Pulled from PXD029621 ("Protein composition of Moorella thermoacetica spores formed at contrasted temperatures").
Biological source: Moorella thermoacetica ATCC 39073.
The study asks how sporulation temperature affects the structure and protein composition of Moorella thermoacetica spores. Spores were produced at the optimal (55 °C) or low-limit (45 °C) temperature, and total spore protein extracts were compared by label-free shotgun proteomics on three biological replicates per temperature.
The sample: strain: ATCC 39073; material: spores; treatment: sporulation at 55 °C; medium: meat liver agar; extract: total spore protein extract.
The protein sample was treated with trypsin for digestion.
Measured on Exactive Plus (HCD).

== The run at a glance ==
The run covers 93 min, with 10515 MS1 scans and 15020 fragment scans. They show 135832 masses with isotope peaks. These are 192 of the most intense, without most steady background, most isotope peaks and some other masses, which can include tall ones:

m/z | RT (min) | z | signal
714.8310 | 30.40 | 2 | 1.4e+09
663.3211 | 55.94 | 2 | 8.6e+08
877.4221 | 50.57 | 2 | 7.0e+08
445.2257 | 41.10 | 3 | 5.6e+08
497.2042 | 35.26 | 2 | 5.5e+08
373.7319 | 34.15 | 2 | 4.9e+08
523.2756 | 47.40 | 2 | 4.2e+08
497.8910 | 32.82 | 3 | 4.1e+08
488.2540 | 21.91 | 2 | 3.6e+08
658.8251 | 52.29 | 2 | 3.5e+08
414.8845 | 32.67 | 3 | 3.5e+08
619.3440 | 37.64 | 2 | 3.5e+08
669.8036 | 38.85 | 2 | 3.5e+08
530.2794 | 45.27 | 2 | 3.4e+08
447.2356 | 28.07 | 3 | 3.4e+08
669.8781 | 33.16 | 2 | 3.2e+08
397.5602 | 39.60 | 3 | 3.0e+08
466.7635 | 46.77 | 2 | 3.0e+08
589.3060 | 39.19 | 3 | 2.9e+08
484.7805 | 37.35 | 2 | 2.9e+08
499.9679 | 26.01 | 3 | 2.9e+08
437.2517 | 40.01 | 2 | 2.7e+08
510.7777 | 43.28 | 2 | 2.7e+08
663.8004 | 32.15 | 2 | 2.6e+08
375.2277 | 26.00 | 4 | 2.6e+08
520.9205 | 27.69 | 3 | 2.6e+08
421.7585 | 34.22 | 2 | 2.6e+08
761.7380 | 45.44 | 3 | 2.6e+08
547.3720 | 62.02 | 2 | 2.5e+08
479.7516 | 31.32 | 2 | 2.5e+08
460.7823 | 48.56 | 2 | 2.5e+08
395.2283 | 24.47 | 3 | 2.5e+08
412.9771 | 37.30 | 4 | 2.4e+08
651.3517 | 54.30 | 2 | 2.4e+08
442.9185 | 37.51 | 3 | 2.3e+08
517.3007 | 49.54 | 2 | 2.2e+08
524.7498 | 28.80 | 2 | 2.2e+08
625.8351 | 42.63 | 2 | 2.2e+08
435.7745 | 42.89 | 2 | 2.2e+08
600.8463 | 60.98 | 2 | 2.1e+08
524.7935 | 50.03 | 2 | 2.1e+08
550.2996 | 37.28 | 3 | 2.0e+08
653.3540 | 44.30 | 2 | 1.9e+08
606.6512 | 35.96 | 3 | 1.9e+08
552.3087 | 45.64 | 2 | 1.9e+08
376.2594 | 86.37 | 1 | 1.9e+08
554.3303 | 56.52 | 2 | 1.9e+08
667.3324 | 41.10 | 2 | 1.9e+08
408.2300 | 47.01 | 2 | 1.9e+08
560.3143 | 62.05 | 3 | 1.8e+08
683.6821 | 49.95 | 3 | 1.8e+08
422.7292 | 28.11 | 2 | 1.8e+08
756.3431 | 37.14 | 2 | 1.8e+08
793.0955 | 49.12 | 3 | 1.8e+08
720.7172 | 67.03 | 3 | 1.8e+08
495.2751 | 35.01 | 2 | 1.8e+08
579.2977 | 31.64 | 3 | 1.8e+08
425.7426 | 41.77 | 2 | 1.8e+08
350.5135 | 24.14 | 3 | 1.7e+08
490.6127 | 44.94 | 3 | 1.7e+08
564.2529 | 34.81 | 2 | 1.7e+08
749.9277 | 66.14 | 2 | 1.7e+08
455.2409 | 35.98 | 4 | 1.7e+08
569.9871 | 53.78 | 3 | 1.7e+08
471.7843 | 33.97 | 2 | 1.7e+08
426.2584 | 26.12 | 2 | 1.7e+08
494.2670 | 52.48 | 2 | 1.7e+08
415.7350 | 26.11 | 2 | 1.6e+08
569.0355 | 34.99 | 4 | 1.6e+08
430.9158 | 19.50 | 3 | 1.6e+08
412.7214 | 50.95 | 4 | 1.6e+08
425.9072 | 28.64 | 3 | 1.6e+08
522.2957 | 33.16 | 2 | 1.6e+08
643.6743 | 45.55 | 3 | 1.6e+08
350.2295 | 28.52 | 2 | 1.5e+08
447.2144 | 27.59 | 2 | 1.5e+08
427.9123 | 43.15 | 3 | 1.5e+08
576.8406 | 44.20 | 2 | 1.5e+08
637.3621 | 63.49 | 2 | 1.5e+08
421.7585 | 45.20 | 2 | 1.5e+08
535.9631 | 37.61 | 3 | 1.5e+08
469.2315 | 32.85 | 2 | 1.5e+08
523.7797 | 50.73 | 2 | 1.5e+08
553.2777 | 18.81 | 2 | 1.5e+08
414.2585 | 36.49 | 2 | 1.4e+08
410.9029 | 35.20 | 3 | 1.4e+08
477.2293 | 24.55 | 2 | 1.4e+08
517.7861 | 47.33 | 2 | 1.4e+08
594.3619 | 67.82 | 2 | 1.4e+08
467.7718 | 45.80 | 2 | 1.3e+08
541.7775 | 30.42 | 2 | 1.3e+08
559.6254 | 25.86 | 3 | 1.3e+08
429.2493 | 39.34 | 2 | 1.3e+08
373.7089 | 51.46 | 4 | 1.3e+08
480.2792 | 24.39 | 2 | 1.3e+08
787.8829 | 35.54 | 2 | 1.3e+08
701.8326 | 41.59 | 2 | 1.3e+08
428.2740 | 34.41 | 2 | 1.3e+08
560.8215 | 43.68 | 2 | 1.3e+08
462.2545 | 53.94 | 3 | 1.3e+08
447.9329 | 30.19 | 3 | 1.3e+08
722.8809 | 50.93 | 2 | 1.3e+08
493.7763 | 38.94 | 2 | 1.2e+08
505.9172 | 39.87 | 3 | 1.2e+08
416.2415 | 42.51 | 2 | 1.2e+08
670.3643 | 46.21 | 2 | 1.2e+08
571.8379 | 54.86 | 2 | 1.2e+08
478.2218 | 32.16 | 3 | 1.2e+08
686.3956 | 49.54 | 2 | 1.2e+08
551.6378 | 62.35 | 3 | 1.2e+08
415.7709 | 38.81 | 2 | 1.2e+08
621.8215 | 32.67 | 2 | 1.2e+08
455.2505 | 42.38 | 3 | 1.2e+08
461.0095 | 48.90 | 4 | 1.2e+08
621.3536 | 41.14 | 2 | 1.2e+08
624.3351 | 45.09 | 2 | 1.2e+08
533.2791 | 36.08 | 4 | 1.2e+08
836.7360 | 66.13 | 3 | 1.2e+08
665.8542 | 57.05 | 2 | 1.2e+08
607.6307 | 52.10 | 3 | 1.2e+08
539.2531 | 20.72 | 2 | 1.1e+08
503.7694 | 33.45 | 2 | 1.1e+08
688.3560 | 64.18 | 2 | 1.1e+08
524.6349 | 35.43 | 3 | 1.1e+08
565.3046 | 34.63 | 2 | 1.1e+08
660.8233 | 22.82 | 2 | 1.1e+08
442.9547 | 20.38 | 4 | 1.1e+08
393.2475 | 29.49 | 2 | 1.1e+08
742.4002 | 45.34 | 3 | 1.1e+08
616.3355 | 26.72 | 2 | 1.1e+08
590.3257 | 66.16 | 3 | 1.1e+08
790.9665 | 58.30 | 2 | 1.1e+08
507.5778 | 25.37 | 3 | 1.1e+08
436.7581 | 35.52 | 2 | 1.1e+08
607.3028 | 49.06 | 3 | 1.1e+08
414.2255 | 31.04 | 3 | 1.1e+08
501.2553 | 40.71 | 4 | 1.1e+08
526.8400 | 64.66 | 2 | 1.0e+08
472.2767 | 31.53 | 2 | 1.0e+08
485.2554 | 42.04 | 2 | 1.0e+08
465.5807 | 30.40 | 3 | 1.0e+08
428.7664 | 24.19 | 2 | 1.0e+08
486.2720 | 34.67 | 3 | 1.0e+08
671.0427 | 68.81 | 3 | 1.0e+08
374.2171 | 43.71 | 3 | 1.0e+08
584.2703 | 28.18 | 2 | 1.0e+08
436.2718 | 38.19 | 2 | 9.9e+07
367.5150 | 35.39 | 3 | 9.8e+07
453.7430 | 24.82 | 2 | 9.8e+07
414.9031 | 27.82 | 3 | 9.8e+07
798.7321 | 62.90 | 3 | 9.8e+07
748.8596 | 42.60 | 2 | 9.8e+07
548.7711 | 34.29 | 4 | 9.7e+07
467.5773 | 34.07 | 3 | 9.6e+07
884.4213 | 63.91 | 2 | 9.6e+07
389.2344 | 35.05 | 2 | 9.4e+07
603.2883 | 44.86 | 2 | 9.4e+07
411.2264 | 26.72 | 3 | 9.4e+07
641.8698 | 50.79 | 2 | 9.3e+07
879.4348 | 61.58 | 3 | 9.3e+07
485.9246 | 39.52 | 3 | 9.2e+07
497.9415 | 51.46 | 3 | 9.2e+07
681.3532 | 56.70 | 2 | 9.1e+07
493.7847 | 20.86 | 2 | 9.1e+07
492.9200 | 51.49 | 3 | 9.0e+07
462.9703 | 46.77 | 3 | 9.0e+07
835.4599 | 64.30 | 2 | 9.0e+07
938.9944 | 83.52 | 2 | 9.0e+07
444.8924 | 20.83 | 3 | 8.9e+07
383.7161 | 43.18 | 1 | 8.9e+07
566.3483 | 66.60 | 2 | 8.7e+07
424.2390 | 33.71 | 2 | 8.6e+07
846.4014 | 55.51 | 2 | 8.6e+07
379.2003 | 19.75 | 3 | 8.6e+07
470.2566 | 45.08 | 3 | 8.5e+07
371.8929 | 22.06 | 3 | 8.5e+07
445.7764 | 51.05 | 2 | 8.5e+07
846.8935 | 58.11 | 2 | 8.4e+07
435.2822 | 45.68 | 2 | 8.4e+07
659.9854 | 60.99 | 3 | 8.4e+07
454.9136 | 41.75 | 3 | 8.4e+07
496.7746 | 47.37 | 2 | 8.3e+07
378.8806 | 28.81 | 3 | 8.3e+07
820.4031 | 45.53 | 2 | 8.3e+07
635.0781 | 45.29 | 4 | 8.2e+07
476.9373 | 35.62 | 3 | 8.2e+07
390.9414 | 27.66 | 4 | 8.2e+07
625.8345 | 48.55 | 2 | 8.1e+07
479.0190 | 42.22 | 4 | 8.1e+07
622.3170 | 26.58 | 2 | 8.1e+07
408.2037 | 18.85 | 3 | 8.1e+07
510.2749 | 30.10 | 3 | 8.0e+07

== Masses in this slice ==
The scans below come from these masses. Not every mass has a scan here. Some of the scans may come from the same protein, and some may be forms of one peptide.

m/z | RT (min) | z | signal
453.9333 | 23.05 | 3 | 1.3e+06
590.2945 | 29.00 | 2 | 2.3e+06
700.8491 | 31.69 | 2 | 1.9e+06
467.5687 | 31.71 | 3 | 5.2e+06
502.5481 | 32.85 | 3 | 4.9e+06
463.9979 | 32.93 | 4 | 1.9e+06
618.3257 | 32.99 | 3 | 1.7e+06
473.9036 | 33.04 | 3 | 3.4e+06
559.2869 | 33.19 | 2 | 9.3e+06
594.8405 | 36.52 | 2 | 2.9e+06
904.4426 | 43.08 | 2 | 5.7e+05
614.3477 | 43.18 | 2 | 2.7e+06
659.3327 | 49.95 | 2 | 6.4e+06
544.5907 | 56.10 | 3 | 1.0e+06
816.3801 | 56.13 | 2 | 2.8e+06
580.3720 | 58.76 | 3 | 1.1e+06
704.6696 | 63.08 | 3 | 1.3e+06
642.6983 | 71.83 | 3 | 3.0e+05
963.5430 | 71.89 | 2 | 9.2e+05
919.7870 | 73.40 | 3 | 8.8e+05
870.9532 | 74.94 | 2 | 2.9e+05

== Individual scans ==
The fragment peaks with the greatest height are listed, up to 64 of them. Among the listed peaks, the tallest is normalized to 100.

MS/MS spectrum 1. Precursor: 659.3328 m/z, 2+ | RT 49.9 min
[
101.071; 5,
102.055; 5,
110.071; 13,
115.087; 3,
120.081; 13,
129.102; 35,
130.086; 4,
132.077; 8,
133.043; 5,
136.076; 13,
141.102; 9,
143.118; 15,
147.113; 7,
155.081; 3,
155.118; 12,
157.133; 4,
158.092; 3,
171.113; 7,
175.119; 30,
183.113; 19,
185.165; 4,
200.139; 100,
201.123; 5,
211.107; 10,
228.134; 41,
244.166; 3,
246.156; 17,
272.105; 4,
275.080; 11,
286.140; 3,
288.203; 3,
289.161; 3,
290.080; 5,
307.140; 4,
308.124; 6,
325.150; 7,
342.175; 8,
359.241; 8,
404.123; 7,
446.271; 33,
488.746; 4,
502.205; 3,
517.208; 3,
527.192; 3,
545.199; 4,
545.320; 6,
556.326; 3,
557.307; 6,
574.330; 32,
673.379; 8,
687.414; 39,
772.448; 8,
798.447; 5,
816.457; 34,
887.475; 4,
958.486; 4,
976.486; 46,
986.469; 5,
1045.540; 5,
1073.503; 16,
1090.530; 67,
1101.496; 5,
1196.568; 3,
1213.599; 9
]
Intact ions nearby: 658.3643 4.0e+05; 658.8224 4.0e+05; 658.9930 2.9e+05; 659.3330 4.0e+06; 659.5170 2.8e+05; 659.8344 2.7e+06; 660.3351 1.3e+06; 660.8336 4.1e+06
Assignment: NLNC[Carbamidomethyl]ELQSLAR
Confidence in the match: high
Ion assignments: 200.139 -> a2; 1090.530 -> y9; 976.486 -> y8; 228.134 -> b2; 687.414 -> y6; 816.457 -> y7; 446.271 -> y4; 574.330 -> y5; 175.119 -> y1; 183.113 -> int. SL-H2O; 246.156 -> y2; 1073.503 -> y9-NH3; 275.080 -> int. NC[Carbamidomethyl]; 211.107 -> b2-NH3; 342.175 -> b3; 359.241 -> y3; 325.150 -> b3-NH3; 404.123 -> int. NC[Carbamidomethyl]E; 557.307 -> y5-NH3; 798.447 -> y7-H2O; 102.055 -> imm E; 101.071 -> imm Q; 133.043 -> imm C(cam); 201.123 -> int. SL; 290.080 -> int. C[Carbamidomethyl]E; 488.746 -> y8^2; 502.205 -> b4; 158.092 -> y1-NH3; 517.208 -> int. LNC[Carbamidomethyl]E

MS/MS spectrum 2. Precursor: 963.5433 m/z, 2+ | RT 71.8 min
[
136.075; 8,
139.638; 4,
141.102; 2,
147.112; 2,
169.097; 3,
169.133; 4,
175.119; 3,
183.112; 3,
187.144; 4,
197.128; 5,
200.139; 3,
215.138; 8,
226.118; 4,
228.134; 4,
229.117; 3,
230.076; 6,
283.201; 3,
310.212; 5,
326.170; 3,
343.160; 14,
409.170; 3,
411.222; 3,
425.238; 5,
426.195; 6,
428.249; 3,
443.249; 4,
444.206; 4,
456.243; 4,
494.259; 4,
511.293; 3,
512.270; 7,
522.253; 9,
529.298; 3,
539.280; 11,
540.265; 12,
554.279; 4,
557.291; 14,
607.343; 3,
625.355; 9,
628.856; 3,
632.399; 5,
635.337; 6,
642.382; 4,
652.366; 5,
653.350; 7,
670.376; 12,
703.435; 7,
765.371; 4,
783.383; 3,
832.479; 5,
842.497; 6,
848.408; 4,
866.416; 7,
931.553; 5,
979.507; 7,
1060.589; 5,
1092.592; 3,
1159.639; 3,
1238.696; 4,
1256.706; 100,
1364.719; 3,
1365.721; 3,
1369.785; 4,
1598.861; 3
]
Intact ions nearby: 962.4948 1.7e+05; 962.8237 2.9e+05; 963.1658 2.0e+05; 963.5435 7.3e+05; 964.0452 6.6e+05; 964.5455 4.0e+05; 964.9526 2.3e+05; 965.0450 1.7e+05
Assignment: LTIDNIPVEVEAGTTILK
Confidence in the match: high
Ion assignments: 1256.706 -> y12; 557.291 -> b5; 343.160 -> int. IDN; 670.376 -> b6; 540.265 -> b5-NH3; 539.280 -> b5-H2O; 215.138 -> b2; 703.435 -> y7; 653.350 -> b6-NH3; 230.076 -> int. DN; 832.479 -> y8; 197.128 -> b2-H2O; 632.399 -> y6; 425.238 -> b4-H2O; 931.553 -> y9; 652.366 -> b6-H2O; 1060.589 -> y10; 310.212 -> b3-H2O; 1238.696 -> y12-H2O; 187.144 -> a2; 456.243 -> int. IDNI; 443.249 -> b4; 642.382 -> a6; 554.279 -> int. PVEVE; 444.206 -> int. TIDN; 1369.785 -> y13; 228.134 -> int. NI; 529.298 -> a5; 326.170 -> int. PVE; 200.139 -> int. NI-CO; 628.856 -> y12^2; 229.117 -> int. ID; 1598.861 -> y15; 147.112 -> y1

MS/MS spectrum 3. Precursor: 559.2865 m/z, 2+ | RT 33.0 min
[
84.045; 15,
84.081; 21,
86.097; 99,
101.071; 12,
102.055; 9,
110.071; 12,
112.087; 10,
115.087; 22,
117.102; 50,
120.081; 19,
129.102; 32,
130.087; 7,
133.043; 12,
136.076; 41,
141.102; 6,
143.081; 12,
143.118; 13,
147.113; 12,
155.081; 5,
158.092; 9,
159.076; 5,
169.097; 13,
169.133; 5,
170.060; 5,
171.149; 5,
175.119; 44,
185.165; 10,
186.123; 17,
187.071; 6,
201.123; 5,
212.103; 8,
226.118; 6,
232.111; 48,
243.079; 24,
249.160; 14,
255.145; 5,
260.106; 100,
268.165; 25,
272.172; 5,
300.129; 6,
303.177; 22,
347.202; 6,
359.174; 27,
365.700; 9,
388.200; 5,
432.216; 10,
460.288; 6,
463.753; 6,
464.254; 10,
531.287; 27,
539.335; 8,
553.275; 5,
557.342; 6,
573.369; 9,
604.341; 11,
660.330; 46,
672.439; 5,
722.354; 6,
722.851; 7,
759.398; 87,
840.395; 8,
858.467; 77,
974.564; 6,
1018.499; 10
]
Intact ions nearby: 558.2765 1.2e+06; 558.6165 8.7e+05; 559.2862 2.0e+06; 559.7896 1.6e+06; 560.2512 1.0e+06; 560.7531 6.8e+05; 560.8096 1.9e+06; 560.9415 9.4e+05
Assignment: VC[Carbamidomethyl]VVEVEGAR
Confidence in the match: high
Ion assignments: 260.106 -> b2; 759.398 -> y7; 858.467 -> y8; 232.111 -> a2; 660.330 -> y6; 175.119 -> y1; 531.287 -> y5; 359.174 -> b3; 303.177 -> y3; 84.045 -> imm E-H2O; 133.043 -> imm C(cam); 112.087 -> imm R-NH3; 1018.499 -> y9; 432.216 -> y4; 158.092 -> y1-NH3; 102.055 -> imm E; 187.071 -> int. EG; 159.076 -> int. EG-CO

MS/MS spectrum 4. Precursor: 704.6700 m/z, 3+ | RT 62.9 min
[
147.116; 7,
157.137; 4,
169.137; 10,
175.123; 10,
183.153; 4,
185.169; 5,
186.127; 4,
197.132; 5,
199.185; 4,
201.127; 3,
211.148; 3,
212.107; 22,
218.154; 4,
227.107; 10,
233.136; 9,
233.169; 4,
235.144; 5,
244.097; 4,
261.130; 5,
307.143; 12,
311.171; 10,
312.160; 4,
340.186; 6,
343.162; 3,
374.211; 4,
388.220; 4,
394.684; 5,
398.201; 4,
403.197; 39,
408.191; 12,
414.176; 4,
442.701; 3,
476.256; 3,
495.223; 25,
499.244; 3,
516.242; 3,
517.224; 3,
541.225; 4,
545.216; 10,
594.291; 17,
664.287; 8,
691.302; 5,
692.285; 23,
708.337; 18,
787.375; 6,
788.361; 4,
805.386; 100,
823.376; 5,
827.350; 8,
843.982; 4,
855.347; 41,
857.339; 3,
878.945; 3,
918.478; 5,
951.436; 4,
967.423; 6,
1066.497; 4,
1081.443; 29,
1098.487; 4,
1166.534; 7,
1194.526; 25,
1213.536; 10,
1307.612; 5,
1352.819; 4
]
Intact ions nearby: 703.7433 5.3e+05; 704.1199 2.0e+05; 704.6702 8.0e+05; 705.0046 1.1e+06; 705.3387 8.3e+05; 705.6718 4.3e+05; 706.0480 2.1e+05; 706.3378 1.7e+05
Assignment: FMEHFYPELIPNVSTC[Carbamidomethyl]K
Confidence in the match: high
Ion assignments: 805.386 -> y7; 855.347 -> b6; 403.197 -> y7^2; 1081.443 -> b8; 495.223 -> y4; 1194.526 -> b9; 692.285 -> b5; 708.337 -> y6; 594.291 -> y5; 408.191 -> y3; 307.143 -> y2; 311.171 -> int. PNV; 545.216 -> b4; 827.350 -> a6; 664.287 -> a5; 1166.534 -> a9; 340.186 -> int. PEL; 787.375 -> y7-H2O; 394.684 -> y7-NH3^2; 1307.612 -> b10; 918.478 -> y8; 691.302 -> y6-NH3; 414.176 -> int. EHF; 788.361 -> y7-NH3; 541.225 -> b8^2; 398.201 -> int. PNVS; 517.224 -> a4

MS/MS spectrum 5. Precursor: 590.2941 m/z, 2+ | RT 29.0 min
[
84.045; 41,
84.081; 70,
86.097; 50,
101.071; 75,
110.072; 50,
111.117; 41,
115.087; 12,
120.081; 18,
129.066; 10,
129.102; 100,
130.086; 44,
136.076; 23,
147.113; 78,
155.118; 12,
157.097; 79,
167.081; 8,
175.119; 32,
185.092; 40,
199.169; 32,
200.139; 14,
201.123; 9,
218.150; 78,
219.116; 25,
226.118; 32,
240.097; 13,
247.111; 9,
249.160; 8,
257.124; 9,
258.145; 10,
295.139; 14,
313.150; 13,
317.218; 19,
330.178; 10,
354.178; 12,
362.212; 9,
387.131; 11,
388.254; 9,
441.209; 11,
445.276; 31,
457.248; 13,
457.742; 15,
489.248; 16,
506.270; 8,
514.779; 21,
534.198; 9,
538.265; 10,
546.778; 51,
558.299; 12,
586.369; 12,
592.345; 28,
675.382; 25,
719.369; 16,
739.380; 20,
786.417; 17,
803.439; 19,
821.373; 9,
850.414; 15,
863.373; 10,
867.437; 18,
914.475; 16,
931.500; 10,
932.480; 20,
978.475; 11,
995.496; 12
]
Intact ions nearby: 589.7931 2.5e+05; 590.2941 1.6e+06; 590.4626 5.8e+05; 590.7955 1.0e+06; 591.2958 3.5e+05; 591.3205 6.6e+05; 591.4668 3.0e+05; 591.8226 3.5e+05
Assignment: SPQQM[Oxidation]FGAVAK
Confidence in the match: high
Ion assignments: 129.102 -> y1-H2O; 157.097 -> a2; 147.113 -> y1; 218.150 -> y2; 101.071 -> imm Q; 84.081 -> imm K-NH3; 546.778 -> y10^2; 130.086 -> y1-NH3; 84.045 -> imm Q-NH3; 185.092 -> b2; 445.276 -> y5; 592.345 -> y6; 675.382 -> y7-CH4SO; 514.779 -> y10-CH4SO^2; 739.380 -> y7; 803.439 -> y8-CH4SO; 317.218 -> y3; 867.437 -> y8; 120.081 -> imm F; 850.414 -> y8-NH3; 295.139 -> b3-H2O; 200.139 -> y2-H2O; 313.150 -> b3; 354.178 -> int. PQQ; 558.299 -> precursor-CH4SO^2; 995.496 -> y9; 978.475 -> y9-NH3; 441.209 -> b4; 863.373 -> b8; 931.500 -> y9-CH4SO; 538.265 -> y10-NH3^2; 388.254 -> y4; 201.123 -> y2-NH3; 167.081 -> b2-H2O

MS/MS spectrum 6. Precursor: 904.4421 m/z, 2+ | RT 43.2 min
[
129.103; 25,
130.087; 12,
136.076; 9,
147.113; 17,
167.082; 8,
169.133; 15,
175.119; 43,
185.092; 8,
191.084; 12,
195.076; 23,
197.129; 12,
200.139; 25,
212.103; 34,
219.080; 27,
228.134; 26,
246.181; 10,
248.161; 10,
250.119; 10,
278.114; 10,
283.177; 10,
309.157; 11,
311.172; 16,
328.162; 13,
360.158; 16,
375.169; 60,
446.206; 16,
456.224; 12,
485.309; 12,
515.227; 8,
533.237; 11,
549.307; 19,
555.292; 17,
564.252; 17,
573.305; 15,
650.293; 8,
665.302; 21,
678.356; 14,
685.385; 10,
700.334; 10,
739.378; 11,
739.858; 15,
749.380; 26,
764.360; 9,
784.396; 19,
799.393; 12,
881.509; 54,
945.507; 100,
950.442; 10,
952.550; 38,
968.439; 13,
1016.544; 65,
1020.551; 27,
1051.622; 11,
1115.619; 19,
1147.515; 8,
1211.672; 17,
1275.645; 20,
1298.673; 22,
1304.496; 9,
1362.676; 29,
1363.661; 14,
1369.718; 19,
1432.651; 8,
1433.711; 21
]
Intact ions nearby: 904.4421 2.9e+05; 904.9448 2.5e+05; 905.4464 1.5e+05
Assignment: NLM[Oxidation]ASC[Carbamidomethyl]VAPVAEGM[Oxidation]VVK
Confidence in the match: high
Ion assignments: 945.507 -> y9; 1016.544 -> y10; 375.169 -> b3; 881.509 -> y9-CH4SO; 952.550 -> y10-CH4SO; 1362.676 -> y13; 228.134 -> b2; 749.380 -> y7; 200.139 -> a2; 129.103 -> y1-H2O; 1298.673 -> y13-CH4SO; 1433.711 -> y14; 1275.645 -> y12; 1369.718 -> y14-CH4SO; 549.307 -> y5; 1115.619 -> y11; 147.113 -> y1; 311.172 -> b3-CH4SO; 446.206 -> b4; 485.309 -> y5-CH4SO; 130.087 -> y1-NH3; 533.237 -> b5; 246.181 -> y2; 685.385 -> y7-CH4SO; 515.227 -> b5-H2O

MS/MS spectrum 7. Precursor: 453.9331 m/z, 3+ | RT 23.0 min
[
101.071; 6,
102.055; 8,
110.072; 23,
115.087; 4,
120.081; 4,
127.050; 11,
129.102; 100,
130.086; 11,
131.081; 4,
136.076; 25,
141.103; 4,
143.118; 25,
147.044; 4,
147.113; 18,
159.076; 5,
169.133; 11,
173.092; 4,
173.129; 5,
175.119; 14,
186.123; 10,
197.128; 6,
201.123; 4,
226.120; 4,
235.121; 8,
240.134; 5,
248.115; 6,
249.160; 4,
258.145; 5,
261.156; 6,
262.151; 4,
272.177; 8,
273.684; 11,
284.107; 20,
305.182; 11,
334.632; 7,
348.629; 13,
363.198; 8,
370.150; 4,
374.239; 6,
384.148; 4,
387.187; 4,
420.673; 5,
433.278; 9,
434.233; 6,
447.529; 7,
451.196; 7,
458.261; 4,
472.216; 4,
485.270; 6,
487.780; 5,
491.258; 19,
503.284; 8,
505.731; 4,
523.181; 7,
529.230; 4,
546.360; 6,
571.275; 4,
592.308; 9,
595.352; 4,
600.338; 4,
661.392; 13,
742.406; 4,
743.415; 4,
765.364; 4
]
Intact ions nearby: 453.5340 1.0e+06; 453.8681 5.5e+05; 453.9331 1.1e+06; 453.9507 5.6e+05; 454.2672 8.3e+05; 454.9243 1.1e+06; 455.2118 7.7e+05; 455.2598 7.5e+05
Assignment: GIKEATVDIKGTK
Confidence in the match: high
Ion assignments: 129.102 -> y1-H2O; 143.118 -> a2; 147.113 -> y1; 661.392 -> y6; 273.684 -> y5^2; 305.182 -> y3; 130.086 -> y1-NH3; 433.278 -> y4; 102.055 -> imm E; 546.360 -> y5; 387.187 -> int. ATVD; 141.103 -> b3-H2O^2; 600.338 -> b6; 595.352 -> y11^2; 458.261 -> y9-NH3^2

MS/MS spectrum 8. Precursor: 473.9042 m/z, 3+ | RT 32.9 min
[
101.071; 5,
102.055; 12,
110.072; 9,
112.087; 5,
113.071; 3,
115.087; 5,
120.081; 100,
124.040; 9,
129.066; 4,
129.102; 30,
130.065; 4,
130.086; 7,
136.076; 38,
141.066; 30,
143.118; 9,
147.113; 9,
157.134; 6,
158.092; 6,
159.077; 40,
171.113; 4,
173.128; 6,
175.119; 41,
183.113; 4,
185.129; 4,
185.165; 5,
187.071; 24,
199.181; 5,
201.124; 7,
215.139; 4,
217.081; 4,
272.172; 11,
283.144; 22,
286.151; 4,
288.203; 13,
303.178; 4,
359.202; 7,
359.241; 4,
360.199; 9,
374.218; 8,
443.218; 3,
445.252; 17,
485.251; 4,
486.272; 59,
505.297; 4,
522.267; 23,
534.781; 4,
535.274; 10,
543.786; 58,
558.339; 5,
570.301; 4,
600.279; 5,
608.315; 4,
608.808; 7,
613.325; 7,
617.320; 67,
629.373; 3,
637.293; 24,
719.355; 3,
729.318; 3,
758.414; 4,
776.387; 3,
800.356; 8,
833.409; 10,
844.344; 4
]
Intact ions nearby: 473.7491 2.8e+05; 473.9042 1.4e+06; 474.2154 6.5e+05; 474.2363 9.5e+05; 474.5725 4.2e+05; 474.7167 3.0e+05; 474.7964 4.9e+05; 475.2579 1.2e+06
Assignment: no confident match

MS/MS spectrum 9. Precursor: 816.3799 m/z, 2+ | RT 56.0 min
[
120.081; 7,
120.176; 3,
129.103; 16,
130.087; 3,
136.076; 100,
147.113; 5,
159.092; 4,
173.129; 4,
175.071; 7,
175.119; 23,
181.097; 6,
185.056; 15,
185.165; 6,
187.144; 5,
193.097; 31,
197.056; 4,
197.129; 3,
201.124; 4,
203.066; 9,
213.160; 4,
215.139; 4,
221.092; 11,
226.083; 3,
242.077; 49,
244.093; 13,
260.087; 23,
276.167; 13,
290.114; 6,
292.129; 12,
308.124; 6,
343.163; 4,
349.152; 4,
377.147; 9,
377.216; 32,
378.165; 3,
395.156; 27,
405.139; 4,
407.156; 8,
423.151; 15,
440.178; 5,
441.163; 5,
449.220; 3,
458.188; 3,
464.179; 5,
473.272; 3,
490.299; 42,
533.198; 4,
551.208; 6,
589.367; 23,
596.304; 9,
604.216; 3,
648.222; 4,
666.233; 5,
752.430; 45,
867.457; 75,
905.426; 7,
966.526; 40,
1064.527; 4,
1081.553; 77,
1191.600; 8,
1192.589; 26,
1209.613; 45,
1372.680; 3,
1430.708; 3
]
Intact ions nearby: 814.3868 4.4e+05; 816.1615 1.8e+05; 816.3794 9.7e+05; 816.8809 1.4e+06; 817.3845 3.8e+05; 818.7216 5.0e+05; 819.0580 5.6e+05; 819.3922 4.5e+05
Assignment: DSGYQDVDYVLTTR
Confidence in the match: high
Ion assignments: 136.076 -> imm Y; 1081.553 -> y9; 867.457 -> y7; 242.077 -> b3-H2O; 1209.613 -> y10; 752.430 -> y6; 490.299 -> y4; 966.526 -> y8; 377.216 -> y3; 193.097 -> int. GY-CO; 395.156 -> a4; 1192.589 -> y10-NH3; 589.367 -> y5; 175.119 -> y1; 260.087 -> b3; 423.151 -> b4; 185.056 -> b2-H2O; 244.093 -> int. QD; 276.167 -> y2; 292.129 -> int. YQ; 221.092 -> int. GY; 203.066 -> b2; 596.304 -> y10-H2O^2; 1191.600 -> y10-H2O; 407.156 -> int. YQD; 175.071 -> a2; 551.208 -> b5; 185.165 -> int. VL-CO; 308.124 -> int. SGY; 290.114 -> int. SGY-H2O; 464.179 -> int. GYQD; 187.144 -> int. LT-CO; 666.233 -> b6; 349.152 -> int. GYQ; 648.222 -> b6-H2O; 213.160 -> int. VL; 533.198 -> b5-H2O; 343.163 -> int. QDV; 215.139 -> int. LT; 405.139 -> b4-H2O; 1064.527 -> y9-NH3; 378.165 -> int. VDY; 1372.680 -> y11; 458.188 -> int. QDVD; 473.272 -> y4-NH3; 197.129 -> int. LT-H2O

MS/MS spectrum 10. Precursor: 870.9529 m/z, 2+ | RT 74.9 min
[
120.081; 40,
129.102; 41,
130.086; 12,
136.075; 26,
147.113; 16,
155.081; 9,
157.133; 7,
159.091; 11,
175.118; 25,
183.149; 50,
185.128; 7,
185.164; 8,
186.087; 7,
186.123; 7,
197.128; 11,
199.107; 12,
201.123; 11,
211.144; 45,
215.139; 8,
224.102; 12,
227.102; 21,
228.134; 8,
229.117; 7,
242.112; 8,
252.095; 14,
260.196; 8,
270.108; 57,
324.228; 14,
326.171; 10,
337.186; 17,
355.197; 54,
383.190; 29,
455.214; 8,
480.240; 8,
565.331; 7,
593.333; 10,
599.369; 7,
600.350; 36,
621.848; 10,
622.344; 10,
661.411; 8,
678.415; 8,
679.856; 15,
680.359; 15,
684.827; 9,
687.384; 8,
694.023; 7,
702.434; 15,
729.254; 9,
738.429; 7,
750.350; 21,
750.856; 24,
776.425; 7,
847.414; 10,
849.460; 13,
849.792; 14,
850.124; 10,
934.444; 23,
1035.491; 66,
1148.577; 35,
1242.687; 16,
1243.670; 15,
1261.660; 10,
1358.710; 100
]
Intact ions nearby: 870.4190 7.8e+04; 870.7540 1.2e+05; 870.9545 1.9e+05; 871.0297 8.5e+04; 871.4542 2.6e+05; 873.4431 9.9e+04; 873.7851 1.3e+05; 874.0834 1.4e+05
Assignment: DGPLPLITSC[Carbamidomethyl]SPGWIK
Confidence in the match: high
Ion assignments: 1358.710 -> y12; 1035.491 -> y9; 270.108 -> b3; 355.197 -> a4; 183.149 -> int. PL-CO; 211.144 -> int. PL; 129.102 -> y1-H2O; 600.350 -> y5; 1148.577 -> y10; 383.190 -> b4; 934.444 -> y8; 147.113 -> y1; 680.359 -> y12^2 13C; 679.856 -> y12^2; 324.228 -> int. LPL; 252.095 -> b3-H2O; 130.086 -> y1-NH3; 159.091 -> imm W; 197.128 -> int. IT-H2O; 593.333 -> b6; 1261.660 -> y11; 847.414 -> y7; 155.081 -> int. GP; 687.384 -> y6; 215.139 -> int. IT; 260.196 -> y2; 242.112 -> a3; 480.240 -> b5; 565.331 -> a6

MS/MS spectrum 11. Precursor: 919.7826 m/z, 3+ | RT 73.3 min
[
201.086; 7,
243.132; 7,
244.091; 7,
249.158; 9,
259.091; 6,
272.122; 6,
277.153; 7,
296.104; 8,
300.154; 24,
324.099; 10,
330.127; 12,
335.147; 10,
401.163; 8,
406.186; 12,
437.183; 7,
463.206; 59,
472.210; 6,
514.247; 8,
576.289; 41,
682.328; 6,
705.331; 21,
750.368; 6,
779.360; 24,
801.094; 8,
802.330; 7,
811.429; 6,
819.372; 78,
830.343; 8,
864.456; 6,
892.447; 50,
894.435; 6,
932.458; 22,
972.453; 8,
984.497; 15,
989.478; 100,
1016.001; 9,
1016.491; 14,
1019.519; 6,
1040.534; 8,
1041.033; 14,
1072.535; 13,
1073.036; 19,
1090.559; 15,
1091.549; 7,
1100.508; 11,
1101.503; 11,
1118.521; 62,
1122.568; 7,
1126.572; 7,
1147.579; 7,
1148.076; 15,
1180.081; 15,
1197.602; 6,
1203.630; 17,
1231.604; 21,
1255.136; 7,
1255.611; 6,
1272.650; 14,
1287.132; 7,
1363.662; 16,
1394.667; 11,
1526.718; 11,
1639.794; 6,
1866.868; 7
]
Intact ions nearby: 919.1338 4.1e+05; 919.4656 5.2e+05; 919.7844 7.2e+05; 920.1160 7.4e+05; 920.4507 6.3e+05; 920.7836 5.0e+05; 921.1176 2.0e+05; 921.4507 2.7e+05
Assignment: AAEEAGIHIPTLC[Carbamidomethyl]YLEGINEIGAC[Carbamidomethyl]R
Confidence in the match: high
Ion assignments: 989.478 -> y9; 819.372 -> y7; 1118.521 -> y10; 463.206 -> y4; 892.447 -> b9; 576.289 -> y5; 779.360 -> b8; 300.154 -> int. LEG; 932.458 -> y8; 705.331 -> y6; 1231.604 -> y11; 1203.630 -> b12; 1363.662 -> b13; 1072.535 -> b11-H2O; 330.127 -> int. AEE; 406.186 -> y3; 1394.667 -> y12; 1101.503 -> y10-NH3; 1526.718 -> b14; 1100.508 -> y10-H2O; 324.099 -> int. C[Carbamidomethyl]Y; 335.147 -> y2; 249.158 -> int. YL-CO; 401.163 -> b4; 972.453 -> y9-NH3; 296.104 -> int. C[Carbamidomethyl]Y-CO; 277.153 -> int. YL; 244.091 -> int. NE; 201.086 -> int. AE; 243.132 -> int. LE; 437.183 -> int. LC[Carbamidomethyl]Y; 259.091 -> int. EE; 1639.794 -> b15; 682.328 -> b13^2; 272.122 -> b3; 864.456 -> a9

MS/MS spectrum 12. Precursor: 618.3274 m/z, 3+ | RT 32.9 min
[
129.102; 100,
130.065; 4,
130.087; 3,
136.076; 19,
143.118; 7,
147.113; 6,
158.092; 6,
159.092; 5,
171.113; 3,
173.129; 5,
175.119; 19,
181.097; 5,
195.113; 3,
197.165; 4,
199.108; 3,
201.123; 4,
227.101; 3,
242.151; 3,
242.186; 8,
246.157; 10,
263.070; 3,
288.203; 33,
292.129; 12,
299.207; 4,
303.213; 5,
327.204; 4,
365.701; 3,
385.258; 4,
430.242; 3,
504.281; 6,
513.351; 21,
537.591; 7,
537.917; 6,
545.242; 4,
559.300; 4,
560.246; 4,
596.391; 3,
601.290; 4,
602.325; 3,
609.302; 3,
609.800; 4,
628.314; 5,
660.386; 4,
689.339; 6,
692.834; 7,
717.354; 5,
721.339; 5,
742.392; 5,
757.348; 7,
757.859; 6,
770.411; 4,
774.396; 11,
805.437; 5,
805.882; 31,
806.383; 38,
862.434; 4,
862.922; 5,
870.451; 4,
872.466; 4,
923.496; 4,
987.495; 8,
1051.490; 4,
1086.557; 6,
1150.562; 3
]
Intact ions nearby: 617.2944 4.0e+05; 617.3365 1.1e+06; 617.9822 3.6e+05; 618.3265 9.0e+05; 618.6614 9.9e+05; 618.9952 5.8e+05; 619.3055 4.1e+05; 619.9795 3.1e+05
Assignment: IKGIYQVDM[Oxidation]EM[Oxidation]PIRK
Confidence in the match: high
Ion assignments: 129.102 -> y1-H2O; 513.351 -> y4; 136.076 -> imm Y; 242.186 -> b2; 987.495 -> y8-CH4SO; 504.281 -> int. IYQV; 147.113 -> y1; 1086.557 -> y9-CH4SO; 303.213 -> y2; 721.339 -> y11^2; 1051.490 -> y8; 870.451 -> y14^2; 872.466 -> y7-CH4SO; 660.386 -> y5; 299.207 -> b3; 596.391 -> y5-CH4SO; 130.087 -> y1-NH3; 1150.562 -> y9

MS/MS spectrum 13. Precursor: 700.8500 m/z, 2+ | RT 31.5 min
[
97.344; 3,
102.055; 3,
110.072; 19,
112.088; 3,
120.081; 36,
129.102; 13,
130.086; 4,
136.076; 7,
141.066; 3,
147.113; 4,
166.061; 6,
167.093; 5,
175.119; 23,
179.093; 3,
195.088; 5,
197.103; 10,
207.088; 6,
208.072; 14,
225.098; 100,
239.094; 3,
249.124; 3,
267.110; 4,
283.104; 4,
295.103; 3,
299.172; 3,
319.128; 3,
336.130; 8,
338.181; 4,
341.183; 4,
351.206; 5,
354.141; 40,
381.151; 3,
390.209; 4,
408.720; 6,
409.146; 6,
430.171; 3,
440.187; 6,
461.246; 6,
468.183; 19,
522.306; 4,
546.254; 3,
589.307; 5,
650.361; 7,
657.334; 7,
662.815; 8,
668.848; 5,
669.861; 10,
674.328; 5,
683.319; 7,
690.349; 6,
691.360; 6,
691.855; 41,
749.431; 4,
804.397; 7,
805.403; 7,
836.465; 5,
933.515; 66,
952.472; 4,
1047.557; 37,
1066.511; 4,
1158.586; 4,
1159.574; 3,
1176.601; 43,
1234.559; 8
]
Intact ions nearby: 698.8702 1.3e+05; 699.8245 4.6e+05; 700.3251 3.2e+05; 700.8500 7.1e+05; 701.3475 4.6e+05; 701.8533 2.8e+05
Assignment: SHENPSVQALYR
Confidence in the match: high
Ion assignments: 225.098 -> b2; 933.515 -> y8; 1176.601 -> y10; 354.141 -> b3; 1047.557 -> y9; 175.119 -> y1; 110.072 -> imm H; 468.183 -> b4; 197.103 -> a2; 336.130 -> b3-H2O; 657.334 -> y11^2; 650.361 -> y5; 136.076 -> imm Y; 440.187 -> a4; 207.088 -> b2-H2O; 836.465 -> y7; 267.110 -> int. HE; 1158.586 -> y10-H2O; 338.181 -> y2; 749.431 -> y6; 522.306 -> y4; 1159.574 -> y10-NH3; 112.088 -> imm R-NH3; 299.172 -> int. VQA; 381.151 -> int. HEN; 102.055 -> imm E

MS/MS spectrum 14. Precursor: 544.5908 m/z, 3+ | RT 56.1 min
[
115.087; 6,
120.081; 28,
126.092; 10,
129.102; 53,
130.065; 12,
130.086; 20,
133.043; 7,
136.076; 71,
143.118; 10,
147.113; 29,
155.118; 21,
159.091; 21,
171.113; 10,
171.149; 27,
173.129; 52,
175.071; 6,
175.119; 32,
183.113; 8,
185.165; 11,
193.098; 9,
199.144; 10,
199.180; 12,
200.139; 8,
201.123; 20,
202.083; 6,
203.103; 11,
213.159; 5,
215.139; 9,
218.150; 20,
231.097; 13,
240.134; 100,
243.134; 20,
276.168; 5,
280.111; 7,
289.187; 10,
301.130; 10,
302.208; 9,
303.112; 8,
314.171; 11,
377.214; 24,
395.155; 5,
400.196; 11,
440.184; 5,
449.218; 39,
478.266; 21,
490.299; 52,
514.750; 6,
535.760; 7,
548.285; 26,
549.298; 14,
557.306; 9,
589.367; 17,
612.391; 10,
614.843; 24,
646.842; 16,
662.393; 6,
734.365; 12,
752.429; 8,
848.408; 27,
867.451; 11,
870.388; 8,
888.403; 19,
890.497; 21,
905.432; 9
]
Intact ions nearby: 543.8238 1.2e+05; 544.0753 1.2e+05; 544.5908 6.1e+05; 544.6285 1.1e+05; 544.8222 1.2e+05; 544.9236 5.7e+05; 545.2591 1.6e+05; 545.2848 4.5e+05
Same neutral mass as scan 9, at another charge and at about the same time. The peaks in common include that scan's y1, y2, y3, y4, y5, y6 and y7.
Assignment: DSGYQDVDYVLTTR
Confidence in the match: high
Ion assignments: 136.076 -> imm Y; 490.299 -> y4; 175.119 -> y1; 377.214 -> y3; 589.367 -> y5; 867.451 -> y7; 752.429 -> y6; 175.071 -> a2; 276.168 -> y2

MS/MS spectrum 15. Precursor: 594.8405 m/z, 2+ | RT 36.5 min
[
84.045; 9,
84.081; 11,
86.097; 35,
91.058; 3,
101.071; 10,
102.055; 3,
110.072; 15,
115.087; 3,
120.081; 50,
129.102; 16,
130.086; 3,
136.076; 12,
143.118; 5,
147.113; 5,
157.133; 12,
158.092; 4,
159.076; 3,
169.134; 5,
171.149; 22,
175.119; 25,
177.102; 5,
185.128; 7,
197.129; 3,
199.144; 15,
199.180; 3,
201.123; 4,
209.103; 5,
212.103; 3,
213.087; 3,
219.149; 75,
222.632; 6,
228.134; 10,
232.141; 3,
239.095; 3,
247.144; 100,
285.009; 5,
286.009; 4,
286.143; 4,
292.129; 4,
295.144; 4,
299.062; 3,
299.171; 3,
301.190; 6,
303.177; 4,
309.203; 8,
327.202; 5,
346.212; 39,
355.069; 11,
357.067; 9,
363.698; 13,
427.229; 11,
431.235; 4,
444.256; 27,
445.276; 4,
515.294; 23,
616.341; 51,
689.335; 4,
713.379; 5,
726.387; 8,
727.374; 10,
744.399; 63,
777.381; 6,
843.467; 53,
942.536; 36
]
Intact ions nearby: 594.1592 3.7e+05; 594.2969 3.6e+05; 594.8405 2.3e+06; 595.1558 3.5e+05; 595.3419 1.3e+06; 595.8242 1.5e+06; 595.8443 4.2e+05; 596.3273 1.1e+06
Assignment: FVVVQTAPATR
Confidence in the match: high
Ion assignments: 247.144 -> b2; 219.149 -> a2; 744.399 -> y7; 843.467 -> y8; 616.341 -> y6; 120.081 -> imm F; 346.212 -> b3; 942.536 -> y9; 444.256 -> y4; 175.119 -> y1; 515.294 -> y5; 171.149 -> int. VV-CO; 199.144 -> int. VV; 363.698 -> y7-H2O^2; 427.229 -> y4-NH3; 228.134 -> int. VQ; 727.374 -> y7-NH3; 101.071 -> imm Q; 84.045 -> imm Q-NH3; 726.387 -> y7-H2O; 327.202 -> int. VVQ; 158.092 -> y1-NH3; 445.276 -> b4

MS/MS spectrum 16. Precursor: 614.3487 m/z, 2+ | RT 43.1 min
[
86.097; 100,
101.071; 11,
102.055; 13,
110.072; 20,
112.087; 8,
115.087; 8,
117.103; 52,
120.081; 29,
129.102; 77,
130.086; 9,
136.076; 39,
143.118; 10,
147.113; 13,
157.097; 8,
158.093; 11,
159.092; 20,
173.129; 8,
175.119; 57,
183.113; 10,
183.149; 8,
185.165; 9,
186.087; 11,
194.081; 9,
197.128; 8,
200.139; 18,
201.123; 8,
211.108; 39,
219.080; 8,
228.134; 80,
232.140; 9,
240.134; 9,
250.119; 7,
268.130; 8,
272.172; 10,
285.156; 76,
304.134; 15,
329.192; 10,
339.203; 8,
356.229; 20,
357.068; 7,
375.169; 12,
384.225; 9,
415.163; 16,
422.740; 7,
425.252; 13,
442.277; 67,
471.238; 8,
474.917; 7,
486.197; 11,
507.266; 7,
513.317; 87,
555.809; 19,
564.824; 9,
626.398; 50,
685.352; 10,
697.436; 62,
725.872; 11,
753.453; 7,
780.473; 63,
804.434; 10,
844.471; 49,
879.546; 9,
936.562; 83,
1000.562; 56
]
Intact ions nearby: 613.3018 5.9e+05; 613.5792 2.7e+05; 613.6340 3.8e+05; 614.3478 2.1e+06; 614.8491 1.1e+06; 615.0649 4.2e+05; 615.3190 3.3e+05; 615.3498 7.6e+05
Assignment: VQGVM[Oxidation]AIAPLGR
Confidence in the match: high
Ion assignments: 86.097 -> imm L/I; 513.317 -> y5; 936.562 -> y10-CH4SO; 228.134 -> b2; 129.102 -> int. GV-CO; 285.156 -> b3; 442.277 -> y4; 780.473 -> y8-CH4SO; 697.436 -> y7; 175.119 -> y1; 1000.562 -> y10; 626.398 -> y6; 844.471 -> y8; 211.108 -> b2-NH3; 356.229 -> a4; 200.139 -> a2; 304.134 -> int. GVM[Oxidation]; 425.252 -> y4-NH3; 375.169 -> int. GVM[Oxidation]A; 158.093 -> y1-NH3; 101.071 -> imm Q; 186.087 -> int. QG; 879.546 -> y9-CH4SO; 232.140 -> y2; 384.225 -> b4; 157.097 -> int. GV; 219.080 -> int. M[Oxidation]A; 268.130 -> b3-NH3; 112.087 -> imm R-NH3; 339.203 -> int. APLG; 422.740 -> y8^2

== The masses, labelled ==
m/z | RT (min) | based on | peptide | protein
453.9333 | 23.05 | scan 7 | GIKEATVDIKGTK | NAD(P)-dependent iron-only hydrogenase catalytic subunit (Q2RHS0)
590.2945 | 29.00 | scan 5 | SPQQM[Oxidation]FGAVAK | NAD(P)-dependent iron-only hydrogenase catalytic subunit (Q2RHS0)
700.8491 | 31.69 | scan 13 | SHENPSVQALYR | NAD(P)-dependent iron-only hydrogenase catalytic subunit (Q2RHS0)
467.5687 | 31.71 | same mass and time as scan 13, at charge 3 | SHENPSVQALYR | NAD(P)-dependent iron-only hydrogenase catalytic subunit (Q2RHS0)
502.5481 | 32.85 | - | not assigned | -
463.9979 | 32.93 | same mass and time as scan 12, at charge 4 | IKGIYQVDM[Oxidation]EM[Oxidation]PIRK | NAD(P)-dependent iron-only hydrogenase catalytic subunit (Q2RHS0)
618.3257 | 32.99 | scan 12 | IKGIYQVDM[Oxidation]EM[Oxidation]PIRK | NAD(P)-dependent iron-only hydrogenase catalytic subunit (Q2RHS0)
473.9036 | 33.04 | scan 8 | not assigned | -
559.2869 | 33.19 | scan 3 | VC[Carbamidomethyl]VVEVEGAR | NAD(P)-dependent iron-only hydrogenase catalytic subunit (Q2RHS0)
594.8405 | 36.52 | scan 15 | FVVVQTAPATR | NAD(P)-dependent iron-only hydrogenase catalytic subunit (Q2RHS0)
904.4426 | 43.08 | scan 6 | NLM[Oxidation]ASC[Carbamidomethyl]VAPVAEGM[Oxidation]VVK | NAD(P)-dependent iron-only hydrogenase catalytic subunit (Q2RHS0)
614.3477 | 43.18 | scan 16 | VQGVM[Oxidation]AIAPLGR | NAD(P)-dependent iron-only hydrogenase catalytic subunit (Q2RHS0)
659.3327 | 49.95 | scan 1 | NLNC[Carbamidomethyl]ELQSLAR | NAD(P)-dependent iron-only hydrogenase catalytic subunit (Q2RHS0)
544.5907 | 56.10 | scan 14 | DSGYQDVDYVLTTR | NAD(P)-dependent iron-only hydrogenase catalytic subunit (Q2RHS0)
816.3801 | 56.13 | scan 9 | DSGYQDVDYVLTTR | NAD(P)-dependent iron-only hydrogenase catalytic subunit (Q2RHS0)
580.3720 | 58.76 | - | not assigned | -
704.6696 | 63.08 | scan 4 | FMEHFYPELIPNVSTC[Carbamidomethyl]K | NAD(P)-dependent iron-only hydrogenase catalytic subunit (Q2RHS0)
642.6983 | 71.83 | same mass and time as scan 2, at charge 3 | LTIDNIPVEVEAGTTILK | NAD(P)-dependent iron-only hydrogenase catalytic subunit (Q2RHS0)
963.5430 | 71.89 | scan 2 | LTIDNIPVEVEAGTTILK | NAD(P)-dependent iron-only hydrogenase catalytic subunit (Q2RHS0)
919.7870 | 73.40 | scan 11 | AAEEAGIHIPTLC[Carbamidomethyl]YLEGINEIGAC[Carbamidomethyl]R | NAD(P)-dependent iron-only hydrogenase catalytic subunit (Q2RHS0)
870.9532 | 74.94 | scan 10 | DGPLPLITSC[Carbamidomethyl]SPGWIK | NAD(P)-dependent iron-only hydrogenase catalytic subunit (Q2RHS0)

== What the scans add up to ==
- Scans 1, 2, 3, 4, 5, 6, 7, 9, 10, 11, 12, 13, 14, 15 and 16: 14 peptides of NAD(P)-dependent iron-only hydrogenase catalytic subunit (Moth_1717, Q2RHS0). These scans cover residues 6-75, 106-116, 161-172, 225-235, 291-334, 370-383, 454-466 and 522-548 of its 573 residues.